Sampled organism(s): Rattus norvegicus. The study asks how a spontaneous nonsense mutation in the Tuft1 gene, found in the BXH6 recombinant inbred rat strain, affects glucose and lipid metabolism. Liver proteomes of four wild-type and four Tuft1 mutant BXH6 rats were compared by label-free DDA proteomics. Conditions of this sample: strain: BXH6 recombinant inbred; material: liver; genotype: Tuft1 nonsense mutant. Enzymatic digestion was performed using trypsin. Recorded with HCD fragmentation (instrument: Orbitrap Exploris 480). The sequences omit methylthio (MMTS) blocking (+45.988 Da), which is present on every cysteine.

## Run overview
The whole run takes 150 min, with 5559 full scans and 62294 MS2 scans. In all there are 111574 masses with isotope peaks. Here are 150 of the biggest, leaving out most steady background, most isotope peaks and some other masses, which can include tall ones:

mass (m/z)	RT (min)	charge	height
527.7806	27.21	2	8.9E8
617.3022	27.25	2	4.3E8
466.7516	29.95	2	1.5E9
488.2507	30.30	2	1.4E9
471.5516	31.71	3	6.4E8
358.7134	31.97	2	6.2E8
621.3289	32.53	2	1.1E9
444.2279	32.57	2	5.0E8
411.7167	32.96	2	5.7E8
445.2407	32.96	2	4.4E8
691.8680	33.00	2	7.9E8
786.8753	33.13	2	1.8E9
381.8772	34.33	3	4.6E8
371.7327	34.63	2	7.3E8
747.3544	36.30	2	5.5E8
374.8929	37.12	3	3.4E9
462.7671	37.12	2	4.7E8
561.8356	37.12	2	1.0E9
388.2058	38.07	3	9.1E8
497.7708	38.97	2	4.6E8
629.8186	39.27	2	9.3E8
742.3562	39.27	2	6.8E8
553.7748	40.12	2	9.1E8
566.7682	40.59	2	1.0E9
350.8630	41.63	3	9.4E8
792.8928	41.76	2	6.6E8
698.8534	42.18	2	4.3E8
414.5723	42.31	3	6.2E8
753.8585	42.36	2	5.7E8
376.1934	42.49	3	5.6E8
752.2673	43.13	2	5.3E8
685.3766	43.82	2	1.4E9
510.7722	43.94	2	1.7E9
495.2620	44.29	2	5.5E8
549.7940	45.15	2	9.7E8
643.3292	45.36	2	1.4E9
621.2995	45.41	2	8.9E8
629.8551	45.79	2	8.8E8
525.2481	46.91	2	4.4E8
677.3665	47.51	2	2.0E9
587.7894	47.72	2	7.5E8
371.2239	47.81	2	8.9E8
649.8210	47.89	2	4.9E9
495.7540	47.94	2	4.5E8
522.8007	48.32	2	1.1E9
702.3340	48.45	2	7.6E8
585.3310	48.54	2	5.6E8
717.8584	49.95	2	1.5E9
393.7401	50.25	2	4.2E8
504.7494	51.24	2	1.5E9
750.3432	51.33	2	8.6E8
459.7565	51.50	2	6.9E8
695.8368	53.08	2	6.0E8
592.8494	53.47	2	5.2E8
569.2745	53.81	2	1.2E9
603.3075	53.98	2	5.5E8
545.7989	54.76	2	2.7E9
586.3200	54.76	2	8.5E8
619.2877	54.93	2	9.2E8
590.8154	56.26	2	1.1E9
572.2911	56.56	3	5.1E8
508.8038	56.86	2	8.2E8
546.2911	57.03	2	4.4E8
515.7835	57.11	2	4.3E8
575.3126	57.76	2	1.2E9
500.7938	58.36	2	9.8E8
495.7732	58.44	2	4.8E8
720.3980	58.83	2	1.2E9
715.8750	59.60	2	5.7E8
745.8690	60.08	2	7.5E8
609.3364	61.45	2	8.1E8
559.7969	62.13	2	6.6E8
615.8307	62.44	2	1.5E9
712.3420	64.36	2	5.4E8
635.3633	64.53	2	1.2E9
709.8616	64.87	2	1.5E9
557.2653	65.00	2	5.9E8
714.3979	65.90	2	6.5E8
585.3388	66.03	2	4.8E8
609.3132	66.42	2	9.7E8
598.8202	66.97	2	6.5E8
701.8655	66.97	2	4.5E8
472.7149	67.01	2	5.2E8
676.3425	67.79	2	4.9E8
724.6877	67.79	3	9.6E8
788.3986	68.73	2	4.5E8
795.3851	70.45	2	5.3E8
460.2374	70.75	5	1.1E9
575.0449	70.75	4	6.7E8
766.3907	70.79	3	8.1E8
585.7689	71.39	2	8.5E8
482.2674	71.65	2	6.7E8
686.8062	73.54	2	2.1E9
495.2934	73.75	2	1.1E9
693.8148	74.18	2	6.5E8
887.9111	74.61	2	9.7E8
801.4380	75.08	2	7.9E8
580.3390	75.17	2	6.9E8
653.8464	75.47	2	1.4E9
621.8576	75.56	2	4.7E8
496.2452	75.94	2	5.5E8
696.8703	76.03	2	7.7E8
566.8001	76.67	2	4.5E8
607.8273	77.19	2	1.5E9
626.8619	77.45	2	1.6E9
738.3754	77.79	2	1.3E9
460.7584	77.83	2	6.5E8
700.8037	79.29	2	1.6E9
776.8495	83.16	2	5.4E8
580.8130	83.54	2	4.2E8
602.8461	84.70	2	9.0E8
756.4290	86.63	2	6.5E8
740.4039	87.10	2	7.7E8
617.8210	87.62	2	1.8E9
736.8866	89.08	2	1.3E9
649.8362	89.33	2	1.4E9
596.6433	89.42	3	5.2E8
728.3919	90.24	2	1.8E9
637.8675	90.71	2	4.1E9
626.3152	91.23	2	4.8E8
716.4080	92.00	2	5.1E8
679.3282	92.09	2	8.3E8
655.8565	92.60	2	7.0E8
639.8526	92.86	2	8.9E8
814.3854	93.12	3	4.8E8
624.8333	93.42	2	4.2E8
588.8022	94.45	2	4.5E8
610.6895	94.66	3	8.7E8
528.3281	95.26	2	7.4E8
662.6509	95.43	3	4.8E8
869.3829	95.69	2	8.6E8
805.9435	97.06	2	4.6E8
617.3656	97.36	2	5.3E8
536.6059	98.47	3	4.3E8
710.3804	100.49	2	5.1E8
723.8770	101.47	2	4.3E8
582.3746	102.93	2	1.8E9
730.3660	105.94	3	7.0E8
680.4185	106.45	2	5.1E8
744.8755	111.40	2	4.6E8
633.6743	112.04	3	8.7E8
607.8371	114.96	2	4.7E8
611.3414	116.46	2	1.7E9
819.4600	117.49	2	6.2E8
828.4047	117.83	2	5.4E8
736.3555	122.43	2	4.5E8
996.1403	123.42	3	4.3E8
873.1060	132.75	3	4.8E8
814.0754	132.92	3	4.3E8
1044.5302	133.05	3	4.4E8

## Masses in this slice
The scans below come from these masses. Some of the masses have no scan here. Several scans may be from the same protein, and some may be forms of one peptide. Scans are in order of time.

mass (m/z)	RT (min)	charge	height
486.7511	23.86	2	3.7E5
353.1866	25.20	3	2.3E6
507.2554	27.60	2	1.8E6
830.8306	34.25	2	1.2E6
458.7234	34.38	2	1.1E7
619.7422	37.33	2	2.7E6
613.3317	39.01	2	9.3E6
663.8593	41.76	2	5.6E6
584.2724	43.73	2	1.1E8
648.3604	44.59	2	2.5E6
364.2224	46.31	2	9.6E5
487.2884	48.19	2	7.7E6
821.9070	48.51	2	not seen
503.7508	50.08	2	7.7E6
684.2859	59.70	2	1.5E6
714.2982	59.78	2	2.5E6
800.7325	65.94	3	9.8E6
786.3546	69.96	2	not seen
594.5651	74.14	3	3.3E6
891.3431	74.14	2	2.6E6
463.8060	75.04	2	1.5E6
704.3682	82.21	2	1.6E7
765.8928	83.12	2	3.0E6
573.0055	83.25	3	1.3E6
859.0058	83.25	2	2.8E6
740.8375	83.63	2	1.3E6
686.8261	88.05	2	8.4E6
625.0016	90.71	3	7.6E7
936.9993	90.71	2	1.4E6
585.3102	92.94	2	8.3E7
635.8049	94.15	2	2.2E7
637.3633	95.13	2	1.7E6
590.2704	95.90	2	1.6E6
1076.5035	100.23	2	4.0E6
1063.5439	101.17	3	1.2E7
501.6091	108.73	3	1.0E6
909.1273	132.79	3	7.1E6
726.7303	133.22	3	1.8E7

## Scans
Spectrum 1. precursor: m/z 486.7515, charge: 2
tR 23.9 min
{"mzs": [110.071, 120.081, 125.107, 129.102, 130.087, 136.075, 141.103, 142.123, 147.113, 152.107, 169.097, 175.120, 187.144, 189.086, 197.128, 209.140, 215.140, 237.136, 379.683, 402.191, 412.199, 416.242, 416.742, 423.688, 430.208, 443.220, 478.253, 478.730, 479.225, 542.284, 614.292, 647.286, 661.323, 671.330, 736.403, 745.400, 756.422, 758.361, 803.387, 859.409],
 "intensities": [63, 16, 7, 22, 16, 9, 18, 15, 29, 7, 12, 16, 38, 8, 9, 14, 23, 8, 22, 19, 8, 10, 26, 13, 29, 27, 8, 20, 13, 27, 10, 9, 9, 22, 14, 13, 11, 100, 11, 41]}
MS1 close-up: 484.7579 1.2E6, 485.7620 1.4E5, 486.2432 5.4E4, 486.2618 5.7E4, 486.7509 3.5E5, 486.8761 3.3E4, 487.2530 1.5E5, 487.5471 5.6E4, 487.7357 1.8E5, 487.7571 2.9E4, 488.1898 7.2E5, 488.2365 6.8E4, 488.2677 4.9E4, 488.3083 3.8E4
Match: LTSEVHMR [0.99]
Protein: Trafficking protein particle complex subunit 8 (Trappc8, F1M9W9)
Fragment matches: 110.07: immonium H; 175.12: y1; 187.14: a2; 189.09: internal-TS; 197.13: b2-H2O; 209.14: internal-VH-CO; 215.14: b2; 237.14: internal-VH; 379.68: y6 2+; 430.21: y7 2+; 443.22: y3; 542.28: y4; 671.33: y5; 758.36: y6; 859.41: y7

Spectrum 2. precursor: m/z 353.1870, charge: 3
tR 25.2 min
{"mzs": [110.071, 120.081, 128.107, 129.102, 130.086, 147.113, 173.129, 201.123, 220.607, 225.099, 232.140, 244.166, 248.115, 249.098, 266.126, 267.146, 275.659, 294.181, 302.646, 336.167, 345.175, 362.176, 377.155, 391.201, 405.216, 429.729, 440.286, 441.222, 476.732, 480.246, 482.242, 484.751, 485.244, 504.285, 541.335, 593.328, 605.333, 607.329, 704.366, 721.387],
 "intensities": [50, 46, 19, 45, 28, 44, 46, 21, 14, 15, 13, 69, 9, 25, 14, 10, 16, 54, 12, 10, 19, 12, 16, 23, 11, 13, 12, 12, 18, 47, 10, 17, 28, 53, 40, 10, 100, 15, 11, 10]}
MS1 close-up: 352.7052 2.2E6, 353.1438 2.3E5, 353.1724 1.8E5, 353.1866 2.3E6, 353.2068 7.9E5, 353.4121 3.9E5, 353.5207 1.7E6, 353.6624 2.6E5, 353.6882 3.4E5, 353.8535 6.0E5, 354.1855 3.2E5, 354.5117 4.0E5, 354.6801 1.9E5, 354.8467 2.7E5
Match: AQHQLGEFK [0.99]
Protein: Nuclear pore complex protein Nup93 (Nup93, Q66HC5)
Fragment matches: 110.07: immonium H; 120.08: immonium F; 129.10: y1-H2O; 130.09: y1-NH3; 147.11: y1; 294.18: y2; 405.22: y3-H2O; 429.73: y7 2+; 480.25: y4; 484.75: y8-H2O 2+; 485.24: y8-NH3 2+; 593.33: y5; 704.37: y6-NH3; 721.39: y6

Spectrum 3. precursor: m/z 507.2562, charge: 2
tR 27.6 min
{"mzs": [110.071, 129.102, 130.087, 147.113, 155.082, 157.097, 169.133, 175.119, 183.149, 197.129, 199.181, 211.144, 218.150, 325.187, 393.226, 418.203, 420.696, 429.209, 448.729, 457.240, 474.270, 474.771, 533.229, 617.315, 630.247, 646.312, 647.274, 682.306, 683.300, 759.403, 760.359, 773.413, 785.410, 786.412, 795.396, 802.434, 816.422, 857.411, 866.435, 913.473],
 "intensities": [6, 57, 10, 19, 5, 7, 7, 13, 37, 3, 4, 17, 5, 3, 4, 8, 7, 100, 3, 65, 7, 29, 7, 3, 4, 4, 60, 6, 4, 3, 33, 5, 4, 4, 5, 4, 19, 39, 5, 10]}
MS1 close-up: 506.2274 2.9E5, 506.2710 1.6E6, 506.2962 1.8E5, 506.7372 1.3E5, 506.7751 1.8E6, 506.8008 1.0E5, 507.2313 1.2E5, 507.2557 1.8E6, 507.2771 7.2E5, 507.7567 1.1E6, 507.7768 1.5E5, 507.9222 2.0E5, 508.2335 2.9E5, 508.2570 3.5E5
Match: GVPLNDQDR [0.99]
Protein: Probable gluconokinase (Idnk, Q32PY9)
Fragment matches: 129.10: a2; 157.10: b2; 169.13: internal-VP-CO; 175.12: y1; 183.15: internal-PL-CO; 197.13: internal-VP; 211.14: internal-PL; 325.19: internal-PLN; 418.20: y3; 420.70: y7-NH3 2+; 429.21: y7 2+; 533.23: y4; 630.25: y5-NH3; 647.27: y5; 683.30: internal-PLNDQD; 760.36: y6; 857.41: y7

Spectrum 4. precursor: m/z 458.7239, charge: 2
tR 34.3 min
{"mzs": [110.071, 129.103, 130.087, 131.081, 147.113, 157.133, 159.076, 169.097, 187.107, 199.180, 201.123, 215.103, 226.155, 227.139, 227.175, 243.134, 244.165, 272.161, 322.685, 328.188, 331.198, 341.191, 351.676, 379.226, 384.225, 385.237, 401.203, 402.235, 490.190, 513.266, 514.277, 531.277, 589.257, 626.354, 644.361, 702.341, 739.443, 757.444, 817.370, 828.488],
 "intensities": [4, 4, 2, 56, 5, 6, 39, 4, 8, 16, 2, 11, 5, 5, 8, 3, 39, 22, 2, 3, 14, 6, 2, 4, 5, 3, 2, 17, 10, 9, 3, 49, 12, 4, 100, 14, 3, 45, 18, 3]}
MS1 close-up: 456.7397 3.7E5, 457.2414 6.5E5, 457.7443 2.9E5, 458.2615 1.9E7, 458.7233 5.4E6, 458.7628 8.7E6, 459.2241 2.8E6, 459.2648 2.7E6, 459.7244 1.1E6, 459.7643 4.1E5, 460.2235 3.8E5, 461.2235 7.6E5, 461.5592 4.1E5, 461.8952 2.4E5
Match: VDLVCHGK [0.99]
Protein: Ethanolamine-phosphate cytidylyltransferase (Pcyt2, O88637)
Fragment matches: 110.07: immonium H; 129.10: y1-H2O; 130.09: y1-NH3; 147.11: y1; 187.11: a2; 215.10: b2; 328.19: b3; 341.19: y3; 351.68: y6 2+; 490.19: y4; 589.26: y5; 702.34: y6; 817.37: y7
Probably mixed in: SAILEASPK [z=2] - 159.08: b2; 244.17: y2; 272.16: b3; 331.20: y3; 402.24: y4; 531.28: y5; 644.36: y6; 757.44: y7; 828.49: y8

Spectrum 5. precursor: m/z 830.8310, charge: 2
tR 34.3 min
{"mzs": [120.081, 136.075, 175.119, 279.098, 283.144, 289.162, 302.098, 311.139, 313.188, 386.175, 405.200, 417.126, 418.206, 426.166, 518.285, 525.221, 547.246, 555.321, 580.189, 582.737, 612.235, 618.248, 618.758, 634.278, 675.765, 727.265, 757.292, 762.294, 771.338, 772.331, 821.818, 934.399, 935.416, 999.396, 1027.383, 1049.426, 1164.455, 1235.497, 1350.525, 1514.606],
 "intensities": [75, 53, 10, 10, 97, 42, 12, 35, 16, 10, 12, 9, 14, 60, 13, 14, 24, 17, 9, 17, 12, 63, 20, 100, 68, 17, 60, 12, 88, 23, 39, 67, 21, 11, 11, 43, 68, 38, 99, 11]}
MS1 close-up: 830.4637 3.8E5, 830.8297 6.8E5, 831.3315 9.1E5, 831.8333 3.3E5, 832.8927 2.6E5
Match: FYDADDYHSEENR [0.99]
Protein: Probable gluconokinase (Idnk, Q32PY9)
Fragment matches: 120.08: immonium F; 136.08: immonium Y; 175.12: y1; 279.10: internal-YD; 283.14: a2; 289.16: y2; 302.10: internal-DAD; 311.14: b2; 386.18: y6 2+; 417.13: internal-DADD; 418.21: y3; 426.17: b3; 525.22: y8 2+; 547.25: y4; 582.74: y9 2+; 612.24: b5; 618.25: y10 2+; 634.28: y5; 675.77: y11 2+; 727.27: b6; 757.29: y12 2+; 771.34: y6; 821.82: p-H2O 2+; 934.40: y7; 1027.38: b8; 1049.43: y8; 1164.46: y9; 1235.50: y10; 1350.53: y11

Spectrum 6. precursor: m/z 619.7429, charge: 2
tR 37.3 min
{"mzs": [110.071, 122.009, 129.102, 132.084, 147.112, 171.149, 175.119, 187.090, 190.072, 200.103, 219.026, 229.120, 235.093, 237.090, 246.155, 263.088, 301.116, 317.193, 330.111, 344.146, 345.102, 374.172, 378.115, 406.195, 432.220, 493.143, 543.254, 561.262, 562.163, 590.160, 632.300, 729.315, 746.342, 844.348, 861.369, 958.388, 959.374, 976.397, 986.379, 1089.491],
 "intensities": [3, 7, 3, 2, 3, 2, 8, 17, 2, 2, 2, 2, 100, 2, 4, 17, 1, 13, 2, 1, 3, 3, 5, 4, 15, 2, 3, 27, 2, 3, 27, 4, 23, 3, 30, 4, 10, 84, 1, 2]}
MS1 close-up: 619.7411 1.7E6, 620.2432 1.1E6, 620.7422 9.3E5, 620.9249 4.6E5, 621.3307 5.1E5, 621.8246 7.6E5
Match: CLDDNAEDAAR [0.99]
Protein: Cytochrome c oxidase assembly factor 6 (Coa6, A0ABK0LE58)
Fragment matches: 122.01: a1; 175.12: y1; 229.12: internal-LD; 235.09: a2; 246.16: y2; 263.09: b2; 301.12: internal-DNA; 317.19: y3; 344.15: internal-LDD; 345.10: internal-DDN; 378.12: b3; 432.22: y4; 493.14: b4; 543.25: y5-H2O; 561.26: y5; 590.16: b5-NH3; 632.30: y6; 729.32: y7-NH3; 746.34: y7; 844.35: y8-NH3; 861.37: y8; 958.39: y9-H2O; 959.37: y9-NH3; 976.40: y9

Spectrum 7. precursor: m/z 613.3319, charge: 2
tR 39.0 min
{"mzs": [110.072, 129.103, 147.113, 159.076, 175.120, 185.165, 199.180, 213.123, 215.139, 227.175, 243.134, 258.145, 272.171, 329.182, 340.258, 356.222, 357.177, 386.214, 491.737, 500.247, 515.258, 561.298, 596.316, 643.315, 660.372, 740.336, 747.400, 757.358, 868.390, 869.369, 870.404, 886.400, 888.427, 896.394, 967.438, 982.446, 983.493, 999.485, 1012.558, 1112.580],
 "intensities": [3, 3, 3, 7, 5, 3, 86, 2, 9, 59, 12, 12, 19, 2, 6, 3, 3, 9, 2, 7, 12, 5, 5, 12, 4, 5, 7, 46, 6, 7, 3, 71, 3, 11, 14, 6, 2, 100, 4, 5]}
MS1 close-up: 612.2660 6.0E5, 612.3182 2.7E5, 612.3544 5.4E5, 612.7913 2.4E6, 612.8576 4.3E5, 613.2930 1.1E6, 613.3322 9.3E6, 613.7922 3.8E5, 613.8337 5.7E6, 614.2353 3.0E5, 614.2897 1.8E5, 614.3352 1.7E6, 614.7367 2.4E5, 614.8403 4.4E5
Match: LIIENQENPR [0.99]
Protein: LYR motif containing 4 (Lyrm4, D3ZYM7)
Fragment matches: 175.12: y1; 199.18: a2; 215.14: internal-IE-CO; 227.18: b2; 243.13: internal-IE; 272.17: y2; 340.26: b3; 357.18: internal-IEN; 386.21: y3; 491.74: y8-NH3 2+; 500.25: y8 2+; 515.26: y4; 643.32: y5; 740.34: y6-NH3; 757.36: y6; 868.39: y7-H2O; 869.37: y7-NH3; 886.40: y7; 999.49: y8
Probably mixed in: TGVACSVSQAQK [z=2] - 147.11: y1; 159.08: b2; 258.15: b3; 329.18: b4; 561.30: y5; 747.40: y7; 896.39: y8; 967.44: y9

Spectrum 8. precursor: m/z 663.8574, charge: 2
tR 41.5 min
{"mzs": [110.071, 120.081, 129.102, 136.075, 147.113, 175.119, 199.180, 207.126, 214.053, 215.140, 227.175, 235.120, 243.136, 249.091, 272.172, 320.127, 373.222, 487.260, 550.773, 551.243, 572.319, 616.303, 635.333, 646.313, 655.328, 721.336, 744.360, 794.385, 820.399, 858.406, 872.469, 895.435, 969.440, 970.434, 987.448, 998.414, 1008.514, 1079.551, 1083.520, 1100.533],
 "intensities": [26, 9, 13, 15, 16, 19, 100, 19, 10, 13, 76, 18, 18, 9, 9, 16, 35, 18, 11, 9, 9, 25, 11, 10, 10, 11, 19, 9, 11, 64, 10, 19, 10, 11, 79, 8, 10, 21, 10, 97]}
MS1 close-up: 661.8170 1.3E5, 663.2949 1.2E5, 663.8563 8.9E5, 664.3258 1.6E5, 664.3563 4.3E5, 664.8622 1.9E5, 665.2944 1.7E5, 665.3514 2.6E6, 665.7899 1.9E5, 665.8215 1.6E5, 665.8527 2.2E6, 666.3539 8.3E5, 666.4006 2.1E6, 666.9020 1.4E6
Compared with scan 7, this peptide measures about 101.05 Da heavier. Shared peaks include that scan's b2. Shifted by that mass: that scan's y2 to 373.22 (y3 here), y3 to 487.26 (y4 here), y4 to 616.30 (y5 here), y5 to 744.36 (y6 here), y6 to 858.41 (y7 here).
Match: LIIENQENPRT [0.99]
Protein: LYR motif containing 4 (Lyrm4, D3ZYM7)
Fragment matches: 199.18: a2; 215.14: internal-IE-CO; 227.18: b2; 243.14: internal-IE; 373.22: y3; 487.26: y4; 550.77: y9 2+; 616.30: y5; 744.36: y6; 858.41: y7; 969.44: y8-H2O; 970.43: y8-NH3; 987.45: y8; 1083.52: y9-NH3; 1100.53: y9

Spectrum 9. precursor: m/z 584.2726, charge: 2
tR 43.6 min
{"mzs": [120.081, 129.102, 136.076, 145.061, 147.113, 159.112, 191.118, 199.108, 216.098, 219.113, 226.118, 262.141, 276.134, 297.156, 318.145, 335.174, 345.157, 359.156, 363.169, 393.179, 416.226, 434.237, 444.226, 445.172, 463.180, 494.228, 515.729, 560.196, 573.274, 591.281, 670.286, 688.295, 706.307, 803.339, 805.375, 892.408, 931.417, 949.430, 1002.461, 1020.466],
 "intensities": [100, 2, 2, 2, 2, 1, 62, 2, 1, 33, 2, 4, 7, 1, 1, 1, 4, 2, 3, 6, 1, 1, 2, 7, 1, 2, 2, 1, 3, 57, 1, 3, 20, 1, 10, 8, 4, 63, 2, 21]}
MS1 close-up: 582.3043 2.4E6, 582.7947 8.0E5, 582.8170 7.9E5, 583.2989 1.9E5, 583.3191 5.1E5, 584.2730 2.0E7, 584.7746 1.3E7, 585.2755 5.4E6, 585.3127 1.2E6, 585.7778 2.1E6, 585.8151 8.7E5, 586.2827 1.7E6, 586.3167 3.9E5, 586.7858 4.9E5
Match: FAGSVDPTMDK [0.99]
Protein: Argininosuccinate lyase (Asl, P20673)
Fragment matches: 120.08: immonium F; 129.10: y1-H2O; 145.06: internal-GS; 147.11: y1; 191.12: a2; 199.11: internal-PT; 216.10: internal-AGS; 219.11: b2; 262.14: y2; 276.13: b3; 335.17: a4; 345.16: b4-H2O; 359.16: internal-GSVD; 363.17: b4; 393.18: y3; 444.23: b5-H2O; 445.17: internal-DPTM; 494.23: y4; 573.27: y5-H2O; 591.28: y5; 688.30: y6-H2O; 706.31: y6; 805.38: y7; 892.41: y8; 931.42: y9-H2O; 949.43: y9; 1002.46: y10-H2O; 1020.47: y10

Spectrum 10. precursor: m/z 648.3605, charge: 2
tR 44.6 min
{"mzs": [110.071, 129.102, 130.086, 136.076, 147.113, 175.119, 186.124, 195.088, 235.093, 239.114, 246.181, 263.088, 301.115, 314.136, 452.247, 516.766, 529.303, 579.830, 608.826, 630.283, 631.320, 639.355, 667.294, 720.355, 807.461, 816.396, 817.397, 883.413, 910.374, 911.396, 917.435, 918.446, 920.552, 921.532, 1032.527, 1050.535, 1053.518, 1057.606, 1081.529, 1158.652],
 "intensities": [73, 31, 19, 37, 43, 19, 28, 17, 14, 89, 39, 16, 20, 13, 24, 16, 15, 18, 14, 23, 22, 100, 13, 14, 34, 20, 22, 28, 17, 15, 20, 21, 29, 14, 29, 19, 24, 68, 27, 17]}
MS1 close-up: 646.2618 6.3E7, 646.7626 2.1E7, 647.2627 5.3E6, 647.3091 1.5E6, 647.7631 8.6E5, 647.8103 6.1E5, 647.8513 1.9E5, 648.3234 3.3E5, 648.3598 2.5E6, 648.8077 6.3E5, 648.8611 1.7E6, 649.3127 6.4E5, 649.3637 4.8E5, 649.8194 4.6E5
Match: HTHLFALTEVK [0.99]
Protein: T-kininogen 2 (P08932)
Fragment matches: 110.07: immonium H; 129.10: y1-H2O; 130.09: y1-NH3; 147.11: y1; 239.11: b2; 246.18: y2; 452.25: b8-H2O 2+; 516.77: b9-H2O 2+; 529.30: y9 2+; 579.83: y10 2+; 639.36: p-H2O 2+; 807.46: y7; 920.55: y8; 1032.53: b9-H2O; 1050.54: b9; 1057.61: y9; 1158.65: y10

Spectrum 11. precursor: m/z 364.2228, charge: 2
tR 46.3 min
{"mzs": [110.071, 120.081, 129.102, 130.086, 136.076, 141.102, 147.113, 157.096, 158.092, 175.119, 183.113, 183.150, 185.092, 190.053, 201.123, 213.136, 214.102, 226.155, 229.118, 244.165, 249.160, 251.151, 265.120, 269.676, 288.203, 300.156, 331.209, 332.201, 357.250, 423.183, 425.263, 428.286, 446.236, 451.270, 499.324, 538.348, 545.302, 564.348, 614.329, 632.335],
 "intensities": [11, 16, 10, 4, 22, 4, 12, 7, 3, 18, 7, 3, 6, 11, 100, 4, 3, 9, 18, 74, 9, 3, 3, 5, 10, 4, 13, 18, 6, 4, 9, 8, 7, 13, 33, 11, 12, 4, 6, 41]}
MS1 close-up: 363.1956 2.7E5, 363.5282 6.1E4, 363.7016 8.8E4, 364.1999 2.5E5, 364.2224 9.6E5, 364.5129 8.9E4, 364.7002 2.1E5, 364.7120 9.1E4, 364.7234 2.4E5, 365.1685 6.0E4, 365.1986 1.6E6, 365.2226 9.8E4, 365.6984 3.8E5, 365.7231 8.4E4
Match: DLAAIPK [0.95]
Protein: Actin-binding LIM protein 1 (Ablim1, A0A8I5Y6A1)
Fragment matches: 129.10: y1-H2O; 130.09: y1-NH3; 147.11: y1; 201.12: a2; 226.16: y2-H2O; 229.12: b2; 244.17: y2; 300.16: b3; 357.25: y3; 428.29: y4; 499.32: y5

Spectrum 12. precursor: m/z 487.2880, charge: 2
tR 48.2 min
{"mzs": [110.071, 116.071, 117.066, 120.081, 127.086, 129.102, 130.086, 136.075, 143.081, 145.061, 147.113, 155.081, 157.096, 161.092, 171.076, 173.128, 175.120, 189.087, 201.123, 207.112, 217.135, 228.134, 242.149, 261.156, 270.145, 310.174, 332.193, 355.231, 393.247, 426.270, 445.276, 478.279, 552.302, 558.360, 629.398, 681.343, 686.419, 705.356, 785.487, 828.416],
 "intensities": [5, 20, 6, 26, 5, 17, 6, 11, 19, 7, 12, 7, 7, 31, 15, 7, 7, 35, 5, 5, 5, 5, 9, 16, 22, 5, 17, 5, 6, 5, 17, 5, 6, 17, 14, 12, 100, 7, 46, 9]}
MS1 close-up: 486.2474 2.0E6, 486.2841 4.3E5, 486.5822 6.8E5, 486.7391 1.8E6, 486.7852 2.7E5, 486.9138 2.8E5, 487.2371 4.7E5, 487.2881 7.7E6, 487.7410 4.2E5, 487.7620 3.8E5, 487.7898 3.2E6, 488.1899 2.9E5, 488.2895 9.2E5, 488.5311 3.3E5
Match: STVGALLANK [0.99]
Protein: Probable gluconokinase (Idnk, Q32PY9)
Fragment matches: 129.10: y1-H2O; 130.09: y1-NH3; 147.11: y1; 157.10: internal-VG; 161.09: a2; 171.08: b2-H2O; 173.13: internal-TV-CO; 189.09: b2; 201.12: internal-TV; 228.13: internal-VGA; 242.15: internal-GAL; 261.16: y2; 270.15: b3-H2O; 332.19: y3; 355.23: internal-GALL; 393.25: y8 2+; 445.28: y4; 478.28: p-H2O 2+; 558.36: y5; 629.40: y6; 686.42: y7; 785.49: y8

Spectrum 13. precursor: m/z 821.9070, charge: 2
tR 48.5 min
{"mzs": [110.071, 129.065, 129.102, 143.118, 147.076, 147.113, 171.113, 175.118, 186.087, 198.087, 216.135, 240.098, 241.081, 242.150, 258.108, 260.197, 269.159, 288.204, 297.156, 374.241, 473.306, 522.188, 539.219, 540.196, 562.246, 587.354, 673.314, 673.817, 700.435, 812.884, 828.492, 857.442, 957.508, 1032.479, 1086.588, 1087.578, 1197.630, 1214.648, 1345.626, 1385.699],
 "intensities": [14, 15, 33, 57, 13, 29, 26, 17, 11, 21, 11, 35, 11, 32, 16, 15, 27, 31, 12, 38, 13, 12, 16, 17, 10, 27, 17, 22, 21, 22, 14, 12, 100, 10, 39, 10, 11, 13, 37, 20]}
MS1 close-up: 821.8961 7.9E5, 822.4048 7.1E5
Match: EQGNQEEQLNVNLK [0.99]
Protein: Basal cell adhesion molecule (Bcam, Q9ESS6)
Fragment matches: 129.10: y1-H2O; 147.11: y1; 240.10: b2-H2O; 241.08: b2-NH3; 258.11: b2; 260.20: y2; 374.24: y3; 473.31: y4; 539.22: b5-H2O; 540.20: b5-NH3; 587.35: y5; 700.44: y6; 828.49: y7; 1086.59: y9; 1197.63: y10-NH3; 1214.65: y10; 1385.70: y12

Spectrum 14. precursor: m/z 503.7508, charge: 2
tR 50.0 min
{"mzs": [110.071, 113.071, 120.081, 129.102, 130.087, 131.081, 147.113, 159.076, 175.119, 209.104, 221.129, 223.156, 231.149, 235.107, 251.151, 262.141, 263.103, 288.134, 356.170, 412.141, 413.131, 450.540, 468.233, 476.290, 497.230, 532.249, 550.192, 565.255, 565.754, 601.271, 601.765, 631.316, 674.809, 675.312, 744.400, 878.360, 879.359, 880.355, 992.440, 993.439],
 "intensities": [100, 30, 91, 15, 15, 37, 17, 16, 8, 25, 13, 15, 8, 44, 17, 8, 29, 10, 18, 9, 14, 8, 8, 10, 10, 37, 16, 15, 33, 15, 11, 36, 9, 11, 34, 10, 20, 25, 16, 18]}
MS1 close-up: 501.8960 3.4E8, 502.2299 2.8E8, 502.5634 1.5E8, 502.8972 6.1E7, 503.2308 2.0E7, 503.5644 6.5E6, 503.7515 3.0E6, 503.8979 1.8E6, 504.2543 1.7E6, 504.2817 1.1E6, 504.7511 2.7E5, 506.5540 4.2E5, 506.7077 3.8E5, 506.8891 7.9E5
Match: DFLVNQDR [0.98]
Protein: LRP chaperone MESD (Mesd, Q5U2R7)
Fragment matches: 120.08: immonium F; 175.12: y1; 235.11: a2; 263.10: b2; 532.25: y4; 631.32: y5; 744.40: y6

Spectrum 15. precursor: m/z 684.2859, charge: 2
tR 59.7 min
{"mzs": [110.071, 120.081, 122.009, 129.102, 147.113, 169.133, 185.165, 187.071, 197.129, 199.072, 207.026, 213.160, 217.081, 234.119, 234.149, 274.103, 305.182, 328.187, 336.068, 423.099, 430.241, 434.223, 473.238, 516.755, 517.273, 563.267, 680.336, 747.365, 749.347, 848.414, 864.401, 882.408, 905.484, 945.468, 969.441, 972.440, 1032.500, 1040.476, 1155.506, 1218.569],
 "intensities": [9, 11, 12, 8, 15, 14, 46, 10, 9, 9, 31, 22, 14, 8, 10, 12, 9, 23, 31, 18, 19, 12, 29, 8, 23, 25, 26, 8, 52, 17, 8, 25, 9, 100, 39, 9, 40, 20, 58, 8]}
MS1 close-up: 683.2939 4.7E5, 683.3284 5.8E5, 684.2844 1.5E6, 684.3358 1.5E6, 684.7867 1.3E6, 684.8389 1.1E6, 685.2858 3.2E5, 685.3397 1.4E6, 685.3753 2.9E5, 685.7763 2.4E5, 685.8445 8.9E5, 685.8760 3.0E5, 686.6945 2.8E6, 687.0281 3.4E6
Match: CGESPVWEEASK [0.99]
Protein: Regucalcin (Rgn, Q03336)
Fragment matches: 122.01: a1; 129.10: y1-H2O; 147.11: y1; 169.13: internal-PV-CO; 187.07: internal-GE; 197.13: internal-PV; 199.07: internal-ES-H2O; 207.03: b2; 217.08: internal-ES; 274.10: internal-GES; 305.18: y3; 336.07: b3; 423.10: b4; 434.22: y4; 473.24: y8 2+; 516.76: y9 2+; 563.27: y5; 749.35: y6; 848.41: y7; 945.47: y8; 1032.50: y9; 1218.57: y11

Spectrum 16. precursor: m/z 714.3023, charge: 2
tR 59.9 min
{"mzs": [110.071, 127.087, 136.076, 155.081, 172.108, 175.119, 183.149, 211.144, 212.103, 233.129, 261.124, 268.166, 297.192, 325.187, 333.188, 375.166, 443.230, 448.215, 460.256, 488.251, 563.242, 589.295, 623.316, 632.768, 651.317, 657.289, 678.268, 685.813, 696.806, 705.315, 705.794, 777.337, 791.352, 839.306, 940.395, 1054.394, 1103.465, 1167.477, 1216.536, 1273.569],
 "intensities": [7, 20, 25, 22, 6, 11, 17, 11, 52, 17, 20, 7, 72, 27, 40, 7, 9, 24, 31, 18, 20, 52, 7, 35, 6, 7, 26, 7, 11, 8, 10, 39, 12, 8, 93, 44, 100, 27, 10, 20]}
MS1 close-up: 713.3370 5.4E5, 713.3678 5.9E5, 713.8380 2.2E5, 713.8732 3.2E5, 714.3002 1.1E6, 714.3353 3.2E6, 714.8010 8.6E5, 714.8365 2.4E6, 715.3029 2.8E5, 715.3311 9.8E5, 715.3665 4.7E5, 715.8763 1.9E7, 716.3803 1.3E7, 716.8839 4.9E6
Match: YPLNCSDPTSER [0.99]
Protein: Tyrosine-protein phosphatase non-receptor type 6 (Ptpn6, P81718)
Fragment matches: 136.08: immonium Y; 175.12: y1; 233.13: a2; 261.12: b2; 325.19: internal-PLN; 460.26: a4; 488.25: b4; 589.30: y5; 632.77: y11 2+; 705.79: p-NH3 2+; 791.35: y7; 839.31: b7; 1054.39: y9; 1167.48: y10

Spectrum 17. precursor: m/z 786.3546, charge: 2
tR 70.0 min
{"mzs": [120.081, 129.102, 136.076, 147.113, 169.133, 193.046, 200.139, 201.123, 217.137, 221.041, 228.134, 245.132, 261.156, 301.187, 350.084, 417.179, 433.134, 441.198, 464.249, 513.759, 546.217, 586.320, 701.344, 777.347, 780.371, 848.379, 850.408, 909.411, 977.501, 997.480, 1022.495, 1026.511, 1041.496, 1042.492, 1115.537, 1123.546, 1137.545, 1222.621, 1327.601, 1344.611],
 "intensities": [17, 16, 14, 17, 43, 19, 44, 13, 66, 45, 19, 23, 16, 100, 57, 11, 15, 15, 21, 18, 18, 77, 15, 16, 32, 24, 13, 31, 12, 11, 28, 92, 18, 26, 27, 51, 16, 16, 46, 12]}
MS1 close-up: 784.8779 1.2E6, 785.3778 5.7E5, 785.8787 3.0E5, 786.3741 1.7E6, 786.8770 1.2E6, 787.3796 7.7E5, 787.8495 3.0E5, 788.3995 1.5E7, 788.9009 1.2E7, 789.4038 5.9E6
Match: CAEVTLEGQMYPGK [0.99]
Protein: LRP chaperone MESD (Mesd, Q5U2R7)
Fragment matches: 129.10: y1-H2O; 136.08: immonium Y; 147.11: y1; 193.05: a2; 221.04: b2; 301.19: y3; 350.08: b3; 464.25: y4; 777.35: p-H2O 2+; 780.37: y7; 909.41: y8; 1022.50: y9; 1123.55: y10; 1222.62: y11
Probably mixed in: LMGDEPDLDPDINK [z=2] - 245.13: b2; 261.16: y2; 417.18: b4; 586.32: y5; 701.34: y6; 1026.51: y9; 1327.60: y12

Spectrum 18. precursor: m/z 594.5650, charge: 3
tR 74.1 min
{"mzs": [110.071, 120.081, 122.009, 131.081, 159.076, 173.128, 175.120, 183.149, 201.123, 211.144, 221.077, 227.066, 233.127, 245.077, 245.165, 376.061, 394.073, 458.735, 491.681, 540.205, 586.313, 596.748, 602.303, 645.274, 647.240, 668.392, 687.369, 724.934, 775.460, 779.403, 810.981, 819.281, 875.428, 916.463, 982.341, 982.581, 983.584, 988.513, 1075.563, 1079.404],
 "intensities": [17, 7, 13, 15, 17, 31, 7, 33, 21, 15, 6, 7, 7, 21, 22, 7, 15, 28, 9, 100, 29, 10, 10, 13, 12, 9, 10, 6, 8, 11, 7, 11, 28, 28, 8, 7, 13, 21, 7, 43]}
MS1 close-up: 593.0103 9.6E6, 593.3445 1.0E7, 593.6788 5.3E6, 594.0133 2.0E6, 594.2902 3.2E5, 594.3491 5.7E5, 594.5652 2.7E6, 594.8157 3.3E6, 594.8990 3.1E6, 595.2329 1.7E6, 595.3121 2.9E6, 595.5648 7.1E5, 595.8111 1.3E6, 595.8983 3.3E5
Match: EDCVPLPYGDHGECR [0.99]
Protein: T-kininogen 2 (P08932)
Fragment matches: 110.07: immonium H; 175.12: y1; 183.15: internal-PL-CO; 211.14: internal-PL; 227.07: b2-H2O; 245.08: b2; 376.06: b3-H2O; 394.07: b3; 491.68: y8 2+; 540.21: y9 2+; 596.75: y10 2+; 645.27: y11 2+; 647.24: y5; 819.28: y7; 982.34: y8; 1079.40: y9

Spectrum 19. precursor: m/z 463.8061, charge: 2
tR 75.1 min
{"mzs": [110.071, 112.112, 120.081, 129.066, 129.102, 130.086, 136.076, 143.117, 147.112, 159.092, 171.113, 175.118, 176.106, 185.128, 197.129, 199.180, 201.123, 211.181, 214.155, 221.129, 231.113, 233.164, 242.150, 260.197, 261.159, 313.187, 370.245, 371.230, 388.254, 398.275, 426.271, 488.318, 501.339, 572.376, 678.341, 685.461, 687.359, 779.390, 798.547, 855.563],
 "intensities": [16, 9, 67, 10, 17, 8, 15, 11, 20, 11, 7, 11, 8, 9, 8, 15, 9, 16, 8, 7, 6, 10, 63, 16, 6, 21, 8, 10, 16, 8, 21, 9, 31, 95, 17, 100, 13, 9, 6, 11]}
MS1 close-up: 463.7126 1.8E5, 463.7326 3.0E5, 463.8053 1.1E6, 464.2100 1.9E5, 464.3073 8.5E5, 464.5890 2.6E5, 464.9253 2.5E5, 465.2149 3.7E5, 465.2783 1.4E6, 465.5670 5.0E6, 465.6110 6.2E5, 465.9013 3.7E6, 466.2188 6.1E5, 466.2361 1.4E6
Match: AGILAIQLK [0.99]
Protein: Trafficking protein particle complex subunit 11 (Trappc11, D3ZHI8)
Fragment matches: 129.07: b2; 129.10: y1-H2O; 130.09: y1-NH3; 143.12: internal-GI-CO; 147.11: y1; 171.11: internal-GI; 185.13: internal-LA; 214.16: a3; 242.15: b3; 260.20: y2; 313.19: internal-AIQ; 370.25: y3-H2O; 371.23: y3-NH3; 388.25: y3; 398.28: a5; 426.27: b5; 501.34: y4; 572.38: y5; 685.46: y6; 798.55: y7; 855.56: y8

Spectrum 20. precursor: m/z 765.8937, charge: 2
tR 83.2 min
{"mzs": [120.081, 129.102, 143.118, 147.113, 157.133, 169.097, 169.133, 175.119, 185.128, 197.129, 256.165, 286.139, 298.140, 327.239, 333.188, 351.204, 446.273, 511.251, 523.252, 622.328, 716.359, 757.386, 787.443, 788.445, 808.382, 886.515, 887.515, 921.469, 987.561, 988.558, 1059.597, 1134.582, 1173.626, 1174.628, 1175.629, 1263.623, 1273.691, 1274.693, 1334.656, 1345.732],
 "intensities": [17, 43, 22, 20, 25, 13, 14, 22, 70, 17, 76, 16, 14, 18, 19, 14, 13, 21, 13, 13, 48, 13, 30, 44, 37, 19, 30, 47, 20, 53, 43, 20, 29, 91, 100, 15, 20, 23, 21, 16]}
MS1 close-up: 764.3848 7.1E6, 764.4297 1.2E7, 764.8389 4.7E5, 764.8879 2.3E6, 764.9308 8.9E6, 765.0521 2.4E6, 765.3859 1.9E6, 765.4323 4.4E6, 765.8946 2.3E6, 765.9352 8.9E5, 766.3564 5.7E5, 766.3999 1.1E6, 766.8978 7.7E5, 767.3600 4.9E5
Match: VPAENVLGEVGDGFK [0.99]
Protein: Very long-chain specific acyl-CoA dehydrogenase, mitochondrial (Acadvl, P45953)
Fragment matches: 120.08: immonium F; 129.10: y1-H2O; 147.11: y1; 169.13: a2; 197.13: b2; 286.14: internal-GEV; 298.14: internal-PAE; 351.20: y3; 511.25: b5; 523.25: y5; 716.36: y14 2+; 757.39: p-NH3 2+; 808.38: y8; 921.47: y9; 1134.58: y11; 1263.62: y12; 1334.66: y13
Probably mixed in: LAAVDATVNQVLASR [z=2] - 175.12: y1; 185.13: b2; 256.17: b3; 333.19: y3; 446.27: y4; 787.44: y7; 886.52: y8; 987.56: y9; 1173.63: y11

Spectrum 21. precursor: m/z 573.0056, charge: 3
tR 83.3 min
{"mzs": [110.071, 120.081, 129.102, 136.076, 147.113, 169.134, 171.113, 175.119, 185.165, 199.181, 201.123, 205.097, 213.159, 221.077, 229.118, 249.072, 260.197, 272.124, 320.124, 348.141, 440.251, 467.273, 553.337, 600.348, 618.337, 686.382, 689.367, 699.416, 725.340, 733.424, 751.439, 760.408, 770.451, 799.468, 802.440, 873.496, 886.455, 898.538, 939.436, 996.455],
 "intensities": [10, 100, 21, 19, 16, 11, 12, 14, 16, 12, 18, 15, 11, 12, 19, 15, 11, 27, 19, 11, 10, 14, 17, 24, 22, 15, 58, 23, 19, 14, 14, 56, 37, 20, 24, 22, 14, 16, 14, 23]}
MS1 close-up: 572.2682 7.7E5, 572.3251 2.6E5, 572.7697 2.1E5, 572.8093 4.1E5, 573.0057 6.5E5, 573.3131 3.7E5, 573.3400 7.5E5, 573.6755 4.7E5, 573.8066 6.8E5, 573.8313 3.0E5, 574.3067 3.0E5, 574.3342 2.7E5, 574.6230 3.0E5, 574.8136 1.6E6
Match: TPAAVLPTPVAVSQPIR [0.90]
Protein: Afadin (Afdn, O35889)
Fragment matches: 171.11: a2; 175.12: y1; 440.25: b5; 553.34: b6; 600.35: y5; 699.42: y6; 733.42: b8-H2O; 751.44: b8; 770.45: y7

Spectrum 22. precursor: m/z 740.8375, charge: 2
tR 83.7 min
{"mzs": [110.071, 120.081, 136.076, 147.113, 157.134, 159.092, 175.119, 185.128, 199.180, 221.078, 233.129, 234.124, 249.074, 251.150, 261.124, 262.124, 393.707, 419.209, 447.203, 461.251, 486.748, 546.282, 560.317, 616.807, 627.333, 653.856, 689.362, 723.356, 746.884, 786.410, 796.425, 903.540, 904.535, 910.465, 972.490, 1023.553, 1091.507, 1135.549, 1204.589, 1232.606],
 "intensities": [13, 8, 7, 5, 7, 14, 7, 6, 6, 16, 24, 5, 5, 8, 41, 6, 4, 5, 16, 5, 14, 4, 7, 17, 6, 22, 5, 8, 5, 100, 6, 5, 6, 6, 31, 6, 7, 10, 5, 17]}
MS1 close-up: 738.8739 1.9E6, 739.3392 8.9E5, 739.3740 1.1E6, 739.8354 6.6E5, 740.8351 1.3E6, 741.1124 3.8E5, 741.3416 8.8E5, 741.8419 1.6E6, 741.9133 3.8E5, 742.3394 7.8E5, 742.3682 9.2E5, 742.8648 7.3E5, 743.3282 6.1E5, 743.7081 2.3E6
Match: CVPYWPEVGTQR [0.99]
Protein: Tyrosine-protein phosphatase non-receptor type 6 (Ptpn6, P81718)
Fragment matches: 136.08: immonium Y; 159.09: immonium W; 175.12: y1; 221.08: a2; 233.13: internal-PY-CO; 249.07: b2; 261.12: internal-PY; 393.71: y7 2+; 447.20: internal-PYW; 461.25: y4; 486.75: y8 2+; 560.32: y5; 616.81: y10 2+; 689.36: y6; 786.41: y7; 972.49: y8; 1135.55: y9; 1232.61: y10

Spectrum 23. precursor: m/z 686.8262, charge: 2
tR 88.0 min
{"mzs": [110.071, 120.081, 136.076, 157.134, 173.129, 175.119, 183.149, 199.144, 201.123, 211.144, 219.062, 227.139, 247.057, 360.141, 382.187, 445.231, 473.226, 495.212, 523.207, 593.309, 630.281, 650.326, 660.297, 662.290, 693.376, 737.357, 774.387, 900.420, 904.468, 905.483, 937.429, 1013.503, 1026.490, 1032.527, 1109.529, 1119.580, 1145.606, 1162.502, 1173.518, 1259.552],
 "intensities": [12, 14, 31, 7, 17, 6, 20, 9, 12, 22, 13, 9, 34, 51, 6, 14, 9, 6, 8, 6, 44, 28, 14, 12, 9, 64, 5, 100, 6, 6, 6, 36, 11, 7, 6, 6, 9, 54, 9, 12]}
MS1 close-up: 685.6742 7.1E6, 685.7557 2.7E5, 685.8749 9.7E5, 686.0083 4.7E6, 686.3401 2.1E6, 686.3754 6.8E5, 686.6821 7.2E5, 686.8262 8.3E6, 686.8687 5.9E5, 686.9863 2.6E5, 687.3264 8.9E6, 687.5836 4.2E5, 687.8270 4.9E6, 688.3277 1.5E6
Match: LPCIYSGFSSPR [0.99]
Protein: Junctional adhesion molecule A (F11r, Q9JHY1)
Fragment matches: 120.08: immonium F; 136.08: immonium Y; 175.12: y1; 183.15: a2; 211.14: b2; 219.06: internal-PC-CO; 247.06: internal-PC; 360.14: b3; 445.23: a4; 473.23: b4; 523.21: internal-PCIY; 593.31: y5; 630.28: y11 2+; 650.33: y6; 737.36: y7; 900.42: y8; 1013.50: y9; 1162.50: y10; 1259.55: y11

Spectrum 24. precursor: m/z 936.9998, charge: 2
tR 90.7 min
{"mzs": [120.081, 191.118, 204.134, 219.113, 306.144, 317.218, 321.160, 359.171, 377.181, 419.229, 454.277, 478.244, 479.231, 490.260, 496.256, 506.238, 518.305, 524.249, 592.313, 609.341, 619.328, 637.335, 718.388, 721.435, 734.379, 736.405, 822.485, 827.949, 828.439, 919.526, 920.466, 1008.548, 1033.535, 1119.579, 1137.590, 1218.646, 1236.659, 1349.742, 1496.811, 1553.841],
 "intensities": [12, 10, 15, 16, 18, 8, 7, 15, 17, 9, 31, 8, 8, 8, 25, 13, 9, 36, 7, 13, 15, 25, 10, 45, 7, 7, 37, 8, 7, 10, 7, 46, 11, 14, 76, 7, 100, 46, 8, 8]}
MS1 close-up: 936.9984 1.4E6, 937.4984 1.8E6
Match: AFTGFIVEADTPGIHIGK [0.99]
Protein: Medium-chain specific acyl-CoA dehydrogenase, mitochondrial (Acadm, P08503)
Fragment matches: 120.08: immonium F; 191.12: a2; 204.13: y2; 219.11: b2; 306.14: internal-FTG; 317.22: y3; 359.17: b4-H2O; 377.18: b4; 419.23: internal-TGFI; 454.28: y4; 496.26: a5; 506.24: b5-H2O; 518.31: internal-PGIHI; 524.25: b5; 609.34: a6; 619.33: b6-H2O; 637.34: b6; 718.39: b7-H2O; 721.44: y7; 736.41: b7; 822.49: y8; 827.95: y16 2+; 1008.55: y10; 1119.58: y11-H2O; 1137.59: y11; 1218.65: y12-H2O; 1236.66: y12; 1349.74: y13; 1496.81: y14; 1553.84: y15

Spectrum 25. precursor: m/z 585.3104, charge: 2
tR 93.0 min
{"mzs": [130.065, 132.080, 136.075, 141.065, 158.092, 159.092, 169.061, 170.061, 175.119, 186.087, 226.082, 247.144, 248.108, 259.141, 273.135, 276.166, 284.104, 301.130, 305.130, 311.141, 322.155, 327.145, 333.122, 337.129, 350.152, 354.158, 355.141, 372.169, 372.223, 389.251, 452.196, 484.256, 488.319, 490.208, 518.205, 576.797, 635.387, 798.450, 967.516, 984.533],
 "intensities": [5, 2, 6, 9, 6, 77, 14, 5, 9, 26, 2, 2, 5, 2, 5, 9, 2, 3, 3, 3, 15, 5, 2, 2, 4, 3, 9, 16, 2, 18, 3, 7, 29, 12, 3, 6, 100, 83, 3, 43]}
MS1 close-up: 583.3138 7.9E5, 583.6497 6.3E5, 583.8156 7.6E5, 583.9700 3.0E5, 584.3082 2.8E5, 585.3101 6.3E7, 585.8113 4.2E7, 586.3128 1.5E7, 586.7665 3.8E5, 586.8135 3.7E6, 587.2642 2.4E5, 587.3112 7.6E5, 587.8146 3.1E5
Match: ANWYFVLTR [0.99]
Protein: Medium-chain specific acyl-CoA dehydrogenase, mitochondrial (Acadm, P08503)
Fragment matches: 136.08: immonium Y; 158.09: a2; 159.09: immonium W; 169.06: b2-NH3; 175.12: y1; 186.09: b2; 247.14: internal-FV; 259.14: y2-NH3; 273.14: internal-NW-CO; 276.17: y2; 301.13: internal-NW; 311.14: internal-YF; 322.16: internal-WY-CO; 350.15: internal-WY; 354.16: b3-H2O; 355.14: b3-NH3; 372.17: b3; 372.22: y3-NH3; 389.25: y3; 484.26: y7-NH3 2+; 488.32: y4; 518.21: b4-NH3; 576.80: p-NH3 2+; 635.39: y5; 798.45: y6; 984.53: y7

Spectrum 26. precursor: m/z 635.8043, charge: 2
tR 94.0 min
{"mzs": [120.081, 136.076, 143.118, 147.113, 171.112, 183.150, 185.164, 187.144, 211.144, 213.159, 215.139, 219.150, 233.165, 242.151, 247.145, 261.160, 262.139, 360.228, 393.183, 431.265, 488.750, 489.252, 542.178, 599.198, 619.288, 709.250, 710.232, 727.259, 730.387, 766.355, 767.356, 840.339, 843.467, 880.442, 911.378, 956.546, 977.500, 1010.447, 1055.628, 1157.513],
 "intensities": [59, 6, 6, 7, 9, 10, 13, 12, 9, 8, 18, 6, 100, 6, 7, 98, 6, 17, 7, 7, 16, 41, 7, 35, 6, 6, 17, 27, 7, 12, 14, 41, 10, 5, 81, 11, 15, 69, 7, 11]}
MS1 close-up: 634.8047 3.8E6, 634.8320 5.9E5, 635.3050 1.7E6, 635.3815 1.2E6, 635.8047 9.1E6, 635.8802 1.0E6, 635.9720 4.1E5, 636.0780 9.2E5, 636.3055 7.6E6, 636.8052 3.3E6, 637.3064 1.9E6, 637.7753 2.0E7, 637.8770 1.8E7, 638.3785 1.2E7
Match: LFVALQGCMDK [0.99]
Protein: Very long-chain specific acyl-CoA dehydrogenase, mitochondrial (Acadvl, P45953)
Fragment matches: 120.08: immonium F; 143.12: internal-VA-CO; 147.11: y1; 171.11: internal-VA; 219.15: internal-FV-CO; 233.17: a2; 242.15: internal-LQ; 247.15: internal-FV; 261.16: b2; 262.14: y2; 360.23: b3; 393.18: y3; 431.27: b4; 542.18: y4; 599.20: y5; 709.25: y6-H2O; 710.23: y6-NH3; 727.26: y6; 840.34: y7; 911.38: y8; 1010.45: y9; 1157.51: y10

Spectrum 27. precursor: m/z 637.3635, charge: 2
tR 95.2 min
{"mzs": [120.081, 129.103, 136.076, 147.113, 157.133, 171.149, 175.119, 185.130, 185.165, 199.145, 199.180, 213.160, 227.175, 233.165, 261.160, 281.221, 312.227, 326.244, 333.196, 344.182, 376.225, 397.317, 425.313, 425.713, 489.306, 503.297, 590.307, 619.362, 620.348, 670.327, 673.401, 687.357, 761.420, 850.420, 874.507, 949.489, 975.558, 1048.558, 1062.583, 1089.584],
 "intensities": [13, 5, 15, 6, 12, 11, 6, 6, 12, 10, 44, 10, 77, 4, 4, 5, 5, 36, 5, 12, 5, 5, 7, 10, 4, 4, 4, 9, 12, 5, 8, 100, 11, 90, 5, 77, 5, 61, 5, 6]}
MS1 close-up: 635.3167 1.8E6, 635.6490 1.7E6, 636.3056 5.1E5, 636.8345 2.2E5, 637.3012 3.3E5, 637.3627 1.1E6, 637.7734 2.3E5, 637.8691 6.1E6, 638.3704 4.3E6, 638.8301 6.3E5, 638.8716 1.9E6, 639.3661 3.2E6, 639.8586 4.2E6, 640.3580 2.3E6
Match: ALNTITDLVWK [0.90]
Protein: Sphingomyelin phosphodiesterase (Smpd1, Q5XIA6)
Fragment matches: 129.10: y1-H2O; 147.11: y1; 157.13: a2; 185.13: b2; 333.20: y2; 761.42: y6; 874.51: y7; 975.56: y8; 1089.58: y9
Probably mixed in: LLVVYPWTQR [z=2] - 175.12: y1; 227.18: b2; 326.24: b3; 425.31: b4; 590.31: y4; 687.36: y5; 850.42: y6; 949.49: y7; 1048.56: y8

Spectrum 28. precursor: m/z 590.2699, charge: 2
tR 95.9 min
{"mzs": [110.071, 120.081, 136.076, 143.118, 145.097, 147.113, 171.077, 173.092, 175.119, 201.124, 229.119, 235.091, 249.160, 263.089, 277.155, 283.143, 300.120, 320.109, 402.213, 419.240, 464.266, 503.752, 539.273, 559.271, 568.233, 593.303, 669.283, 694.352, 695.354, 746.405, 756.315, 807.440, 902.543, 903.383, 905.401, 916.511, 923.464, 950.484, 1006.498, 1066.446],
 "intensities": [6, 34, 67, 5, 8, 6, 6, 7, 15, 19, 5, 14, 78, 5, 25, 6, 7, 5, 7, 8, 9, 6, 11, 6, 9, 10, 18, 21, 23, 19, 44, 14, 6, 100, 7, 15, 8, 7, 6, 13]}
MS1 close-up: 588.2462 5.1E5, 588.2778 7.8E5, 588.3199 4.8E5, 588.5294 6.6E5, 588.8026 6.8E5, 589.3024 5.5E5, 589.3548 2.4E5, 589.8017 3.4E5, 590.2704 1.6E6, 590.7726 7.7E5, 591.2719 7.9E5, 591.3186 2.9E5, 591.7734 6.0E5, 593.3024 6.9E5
Match: LYFSTCPFR [0.99]
Protein: Nuclear pore complex protein Nup155 (Nup155, P37199)
Fragment matches: 120.08: immonium F; 136.08: immonium Y; 175.12: y1; 249.16: a2; 277.16: b2; 402.21: y3-NH3; 419.24: y3; 568.23: y4; 669.28: y5; 756.32: y6; 903.38: y7; 1066.45: y8

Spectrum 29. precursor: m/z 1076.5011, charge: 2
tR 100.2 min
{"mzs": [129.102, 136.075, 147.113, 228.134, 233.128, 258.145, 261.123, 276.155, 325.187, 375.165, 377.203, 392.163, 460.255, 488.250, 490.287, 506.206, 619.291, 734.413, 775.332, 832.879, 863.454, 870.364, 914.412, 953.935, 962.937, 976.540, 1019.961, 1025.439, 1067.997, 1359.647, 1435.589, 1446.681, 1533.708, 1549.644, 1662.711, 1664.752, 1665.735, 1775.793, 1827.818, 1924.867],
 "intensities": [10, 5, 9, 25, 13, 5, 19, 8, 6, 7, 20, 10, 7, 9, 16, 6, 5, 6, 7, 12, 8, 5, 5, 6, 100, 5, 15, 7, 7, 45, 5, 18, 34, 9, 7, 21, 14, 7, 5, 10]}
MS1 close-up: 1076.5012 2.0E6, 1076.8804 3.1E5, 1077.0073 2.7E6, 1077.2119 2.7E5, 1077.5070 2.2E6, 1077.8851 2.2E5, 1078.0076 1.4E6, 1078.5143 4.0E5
Match: INPYMSSPCHIEMILTEK [0.99]
Protein: Large ribosomal subunit protein uL22 (Rpl17, P24049)
Fragment matches: 129.10: y1-H2O; 136.08: immonium Y; 147.11: y1; 228.13: b2; 233.13: internal-PY-CO; 258.15: y2-H2O; 261.12: internal-PY; 276.16: y2; 325.19: b3; 375.17: internal-NPY; 377.20: y3; 392.16: internal-PYM; 460.26: a4; 488.25: b4; 490.29: y4; 506.21: internal-NPYM; 619.29: b5; 734.41: y6; 832.88: y14 2+; 863.45: y7; 914.41: y15 2+; 953.94: y16-H2O 2+; 962.94: y16 2+; 976.54: y8; 1019.96: y17 2+; 1068.00: p-NH3 2+; 1359.65: y11; 1446.68: y12; 1533.71: y13; 1549.64: b13; 1662.71: b14; 1664.75: y14; 1775.79: b15; 1827.82: y15; 1924.87: y16

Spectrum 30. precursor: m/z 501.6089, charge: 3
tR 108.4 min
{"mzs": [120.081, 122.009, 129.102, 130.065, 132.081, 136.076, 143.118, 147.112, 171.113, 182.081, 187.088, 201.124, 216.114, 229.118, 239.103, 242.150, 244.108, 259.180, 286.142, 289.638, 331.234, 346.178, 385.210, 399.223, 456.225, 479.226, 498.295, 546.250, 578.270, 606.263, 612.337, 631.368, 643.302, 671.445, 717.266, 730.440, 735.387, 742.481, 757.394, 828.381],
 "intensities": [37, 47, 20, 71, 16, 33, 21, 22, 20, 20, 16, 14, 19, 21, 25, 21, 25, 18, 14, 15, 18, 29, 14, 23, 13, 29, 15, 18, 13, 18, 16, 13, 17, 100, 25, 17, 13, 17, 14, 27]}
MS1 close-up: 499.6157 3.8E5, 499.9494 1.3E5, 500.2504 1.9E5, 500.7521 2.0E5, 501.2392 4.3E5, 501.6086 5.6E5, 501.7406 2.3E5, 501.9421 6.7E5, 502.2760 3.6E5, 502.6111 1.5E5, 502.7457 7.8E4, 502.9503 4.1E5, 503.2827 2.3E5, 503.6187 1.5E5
Match: IDVAVNCAGIAVAIK [0.99]
Protein: 3-hydroxyacyl-CoA dehydrogenase type-2 (Hsd17b10, O70351)
Fragment matches: 129.10: y1-H2O; 147.11: y1; 201.12: a2; 229.12: b2; 242.15: internal-AGI; 286.14: internal-DVA; 331.23: y3; 385.21: internal-DVAV; 399.22: b4; 498.30: b5; 612.34: b6; 671.45: y7; 742.48: y8

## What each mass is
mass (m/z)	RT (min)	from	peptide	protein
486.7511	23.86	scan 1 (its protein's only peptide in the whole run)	LTSEVHMR	Trappc8 (rests on one peptide)
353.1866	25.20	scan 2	AQHQLGEFK	Nup93
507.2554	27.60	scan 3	GVPLNDQDR	Idnk
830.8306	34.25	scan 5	FYDADDYHSEENR	Idnk
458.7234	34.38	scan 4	VDLVCHGK	Pcyt2
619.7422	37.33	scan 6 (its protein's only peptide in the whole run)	CLDDNAEDAAR	Coa6 (rests on one peptide)
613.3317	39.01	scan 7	LIIENQENPR	Lyrm4
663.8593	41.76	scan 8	LIIENQENPRT	Lyrm4
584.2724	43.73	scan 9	FAGSVDPTMDK	Asl
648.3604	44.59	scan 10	HTHLFALTEVK	T-kininogen 2 (P08932)
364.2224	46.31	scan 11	DLAAIPK	Ablim1
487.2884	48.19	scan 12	STVGALLANK	Idnk
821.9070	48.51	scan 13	EQGNQEEQLNVNLK	Bcam
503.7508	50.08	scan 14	DFLVNQDR	Mesd
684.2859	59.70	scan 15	CGESPVWEEASK	Rgn
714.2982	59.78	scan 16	YPLNCSDPTSER	Ptpn6
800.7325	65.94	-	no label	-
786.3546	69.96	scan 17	CAEVTLEGQMYPGK	Mesd
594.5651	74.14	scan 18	EDCVPLPYGDHGECR	T-kininogen 2 (P08932)
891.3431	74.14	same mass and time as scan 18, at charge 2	EDCVPLPYGDHGECR	T-kininogen 2 (P08932)
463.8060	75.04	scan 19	AGILAIQLK	Trappc11
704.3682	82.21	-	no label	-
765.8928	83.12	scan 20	VPAENVLGEVGDGFK	Acadvl
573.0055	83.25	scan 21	TPAAVLPTPVAVSQPIR	Afdn
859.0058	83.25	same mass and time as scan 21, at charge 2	TPAAVLPTPVAVSQPIR	Afdn
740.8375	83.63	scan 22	CVPYWPEVGTQR	Ptpn6
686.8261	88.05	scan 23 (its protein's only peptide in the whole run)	LPCIYSGFSSPR	F11r (rests on one peptide)
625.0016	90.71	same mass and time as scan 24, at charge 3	AFTGFIVEADTPGIHIGK	Acadm
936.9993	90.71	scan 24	AFTGFIVEADTPGIHIGK	Acadm
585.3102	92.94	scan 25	ANWYFVLTR	Acadm
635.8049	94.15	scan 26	LFVALQGCMDK	Acadvl
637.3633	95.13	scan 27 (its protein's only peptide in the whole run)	ALNTITDLVWK	Smpd1 (rests on one peptide)
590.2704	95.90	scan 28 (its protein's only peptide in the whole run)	LYFSTCPFR	Nup155 (rests on one peptide)
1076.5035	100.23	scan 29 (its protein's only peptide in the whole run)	INPYMSSPCHIEMILTEK	Rpl17 (rests on one peptide)
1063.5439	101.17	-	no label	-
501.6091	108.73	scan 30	IDVAVNCAGIAVAIK	Hsd17b10
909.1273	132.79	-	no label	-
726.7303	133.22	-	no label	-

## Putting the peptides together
- Scans 3, 5 and 12: 3 peptides of Probable gluconokinase (Idnk, Q32PY9). These scans cover residues 18-27, 32-44 and 50-58 of its 185 residues.
- Scans 7 and 8: 2 peptides of LYR motif containing 4 (Lyrm4, D3ZYM7). These scans cover residues 81-91 of its 91 residues.
- Scans 10 and 18: 2 peptides of T-kininogen 2 (P08932). These scans cover residues 172-182 and 215-229 of its 430 residues.
- Scans 14 and 17: 2 peptides of LRP chaperone MESD (Mesd, Q5U2R7). These scans cover residues 163-184 of its 224 residues.
- Scans 16 and 22: 2 peptides of Tyrosine-protein phosphatase non-receptor type 6 (Ptpn6, P81718). These scans cover residues 100-111 and 363-374 of its 613 residues.
- Scans 20 and 26: 2 peptides of Very long-chain specific acyl-CoA dehydrogenase, mitochondrial (Acadvl, P45953). These scans cover residues 317-331 and 470-480 of its 655 residues.
- Scans 24 and 25: 2 peptides of Medium-chain specific acyl-CoA dehydrogenase, mitochondrial (Acadm, P08503). These scans cover residues 198-206 and 218-235 of its 421 residues.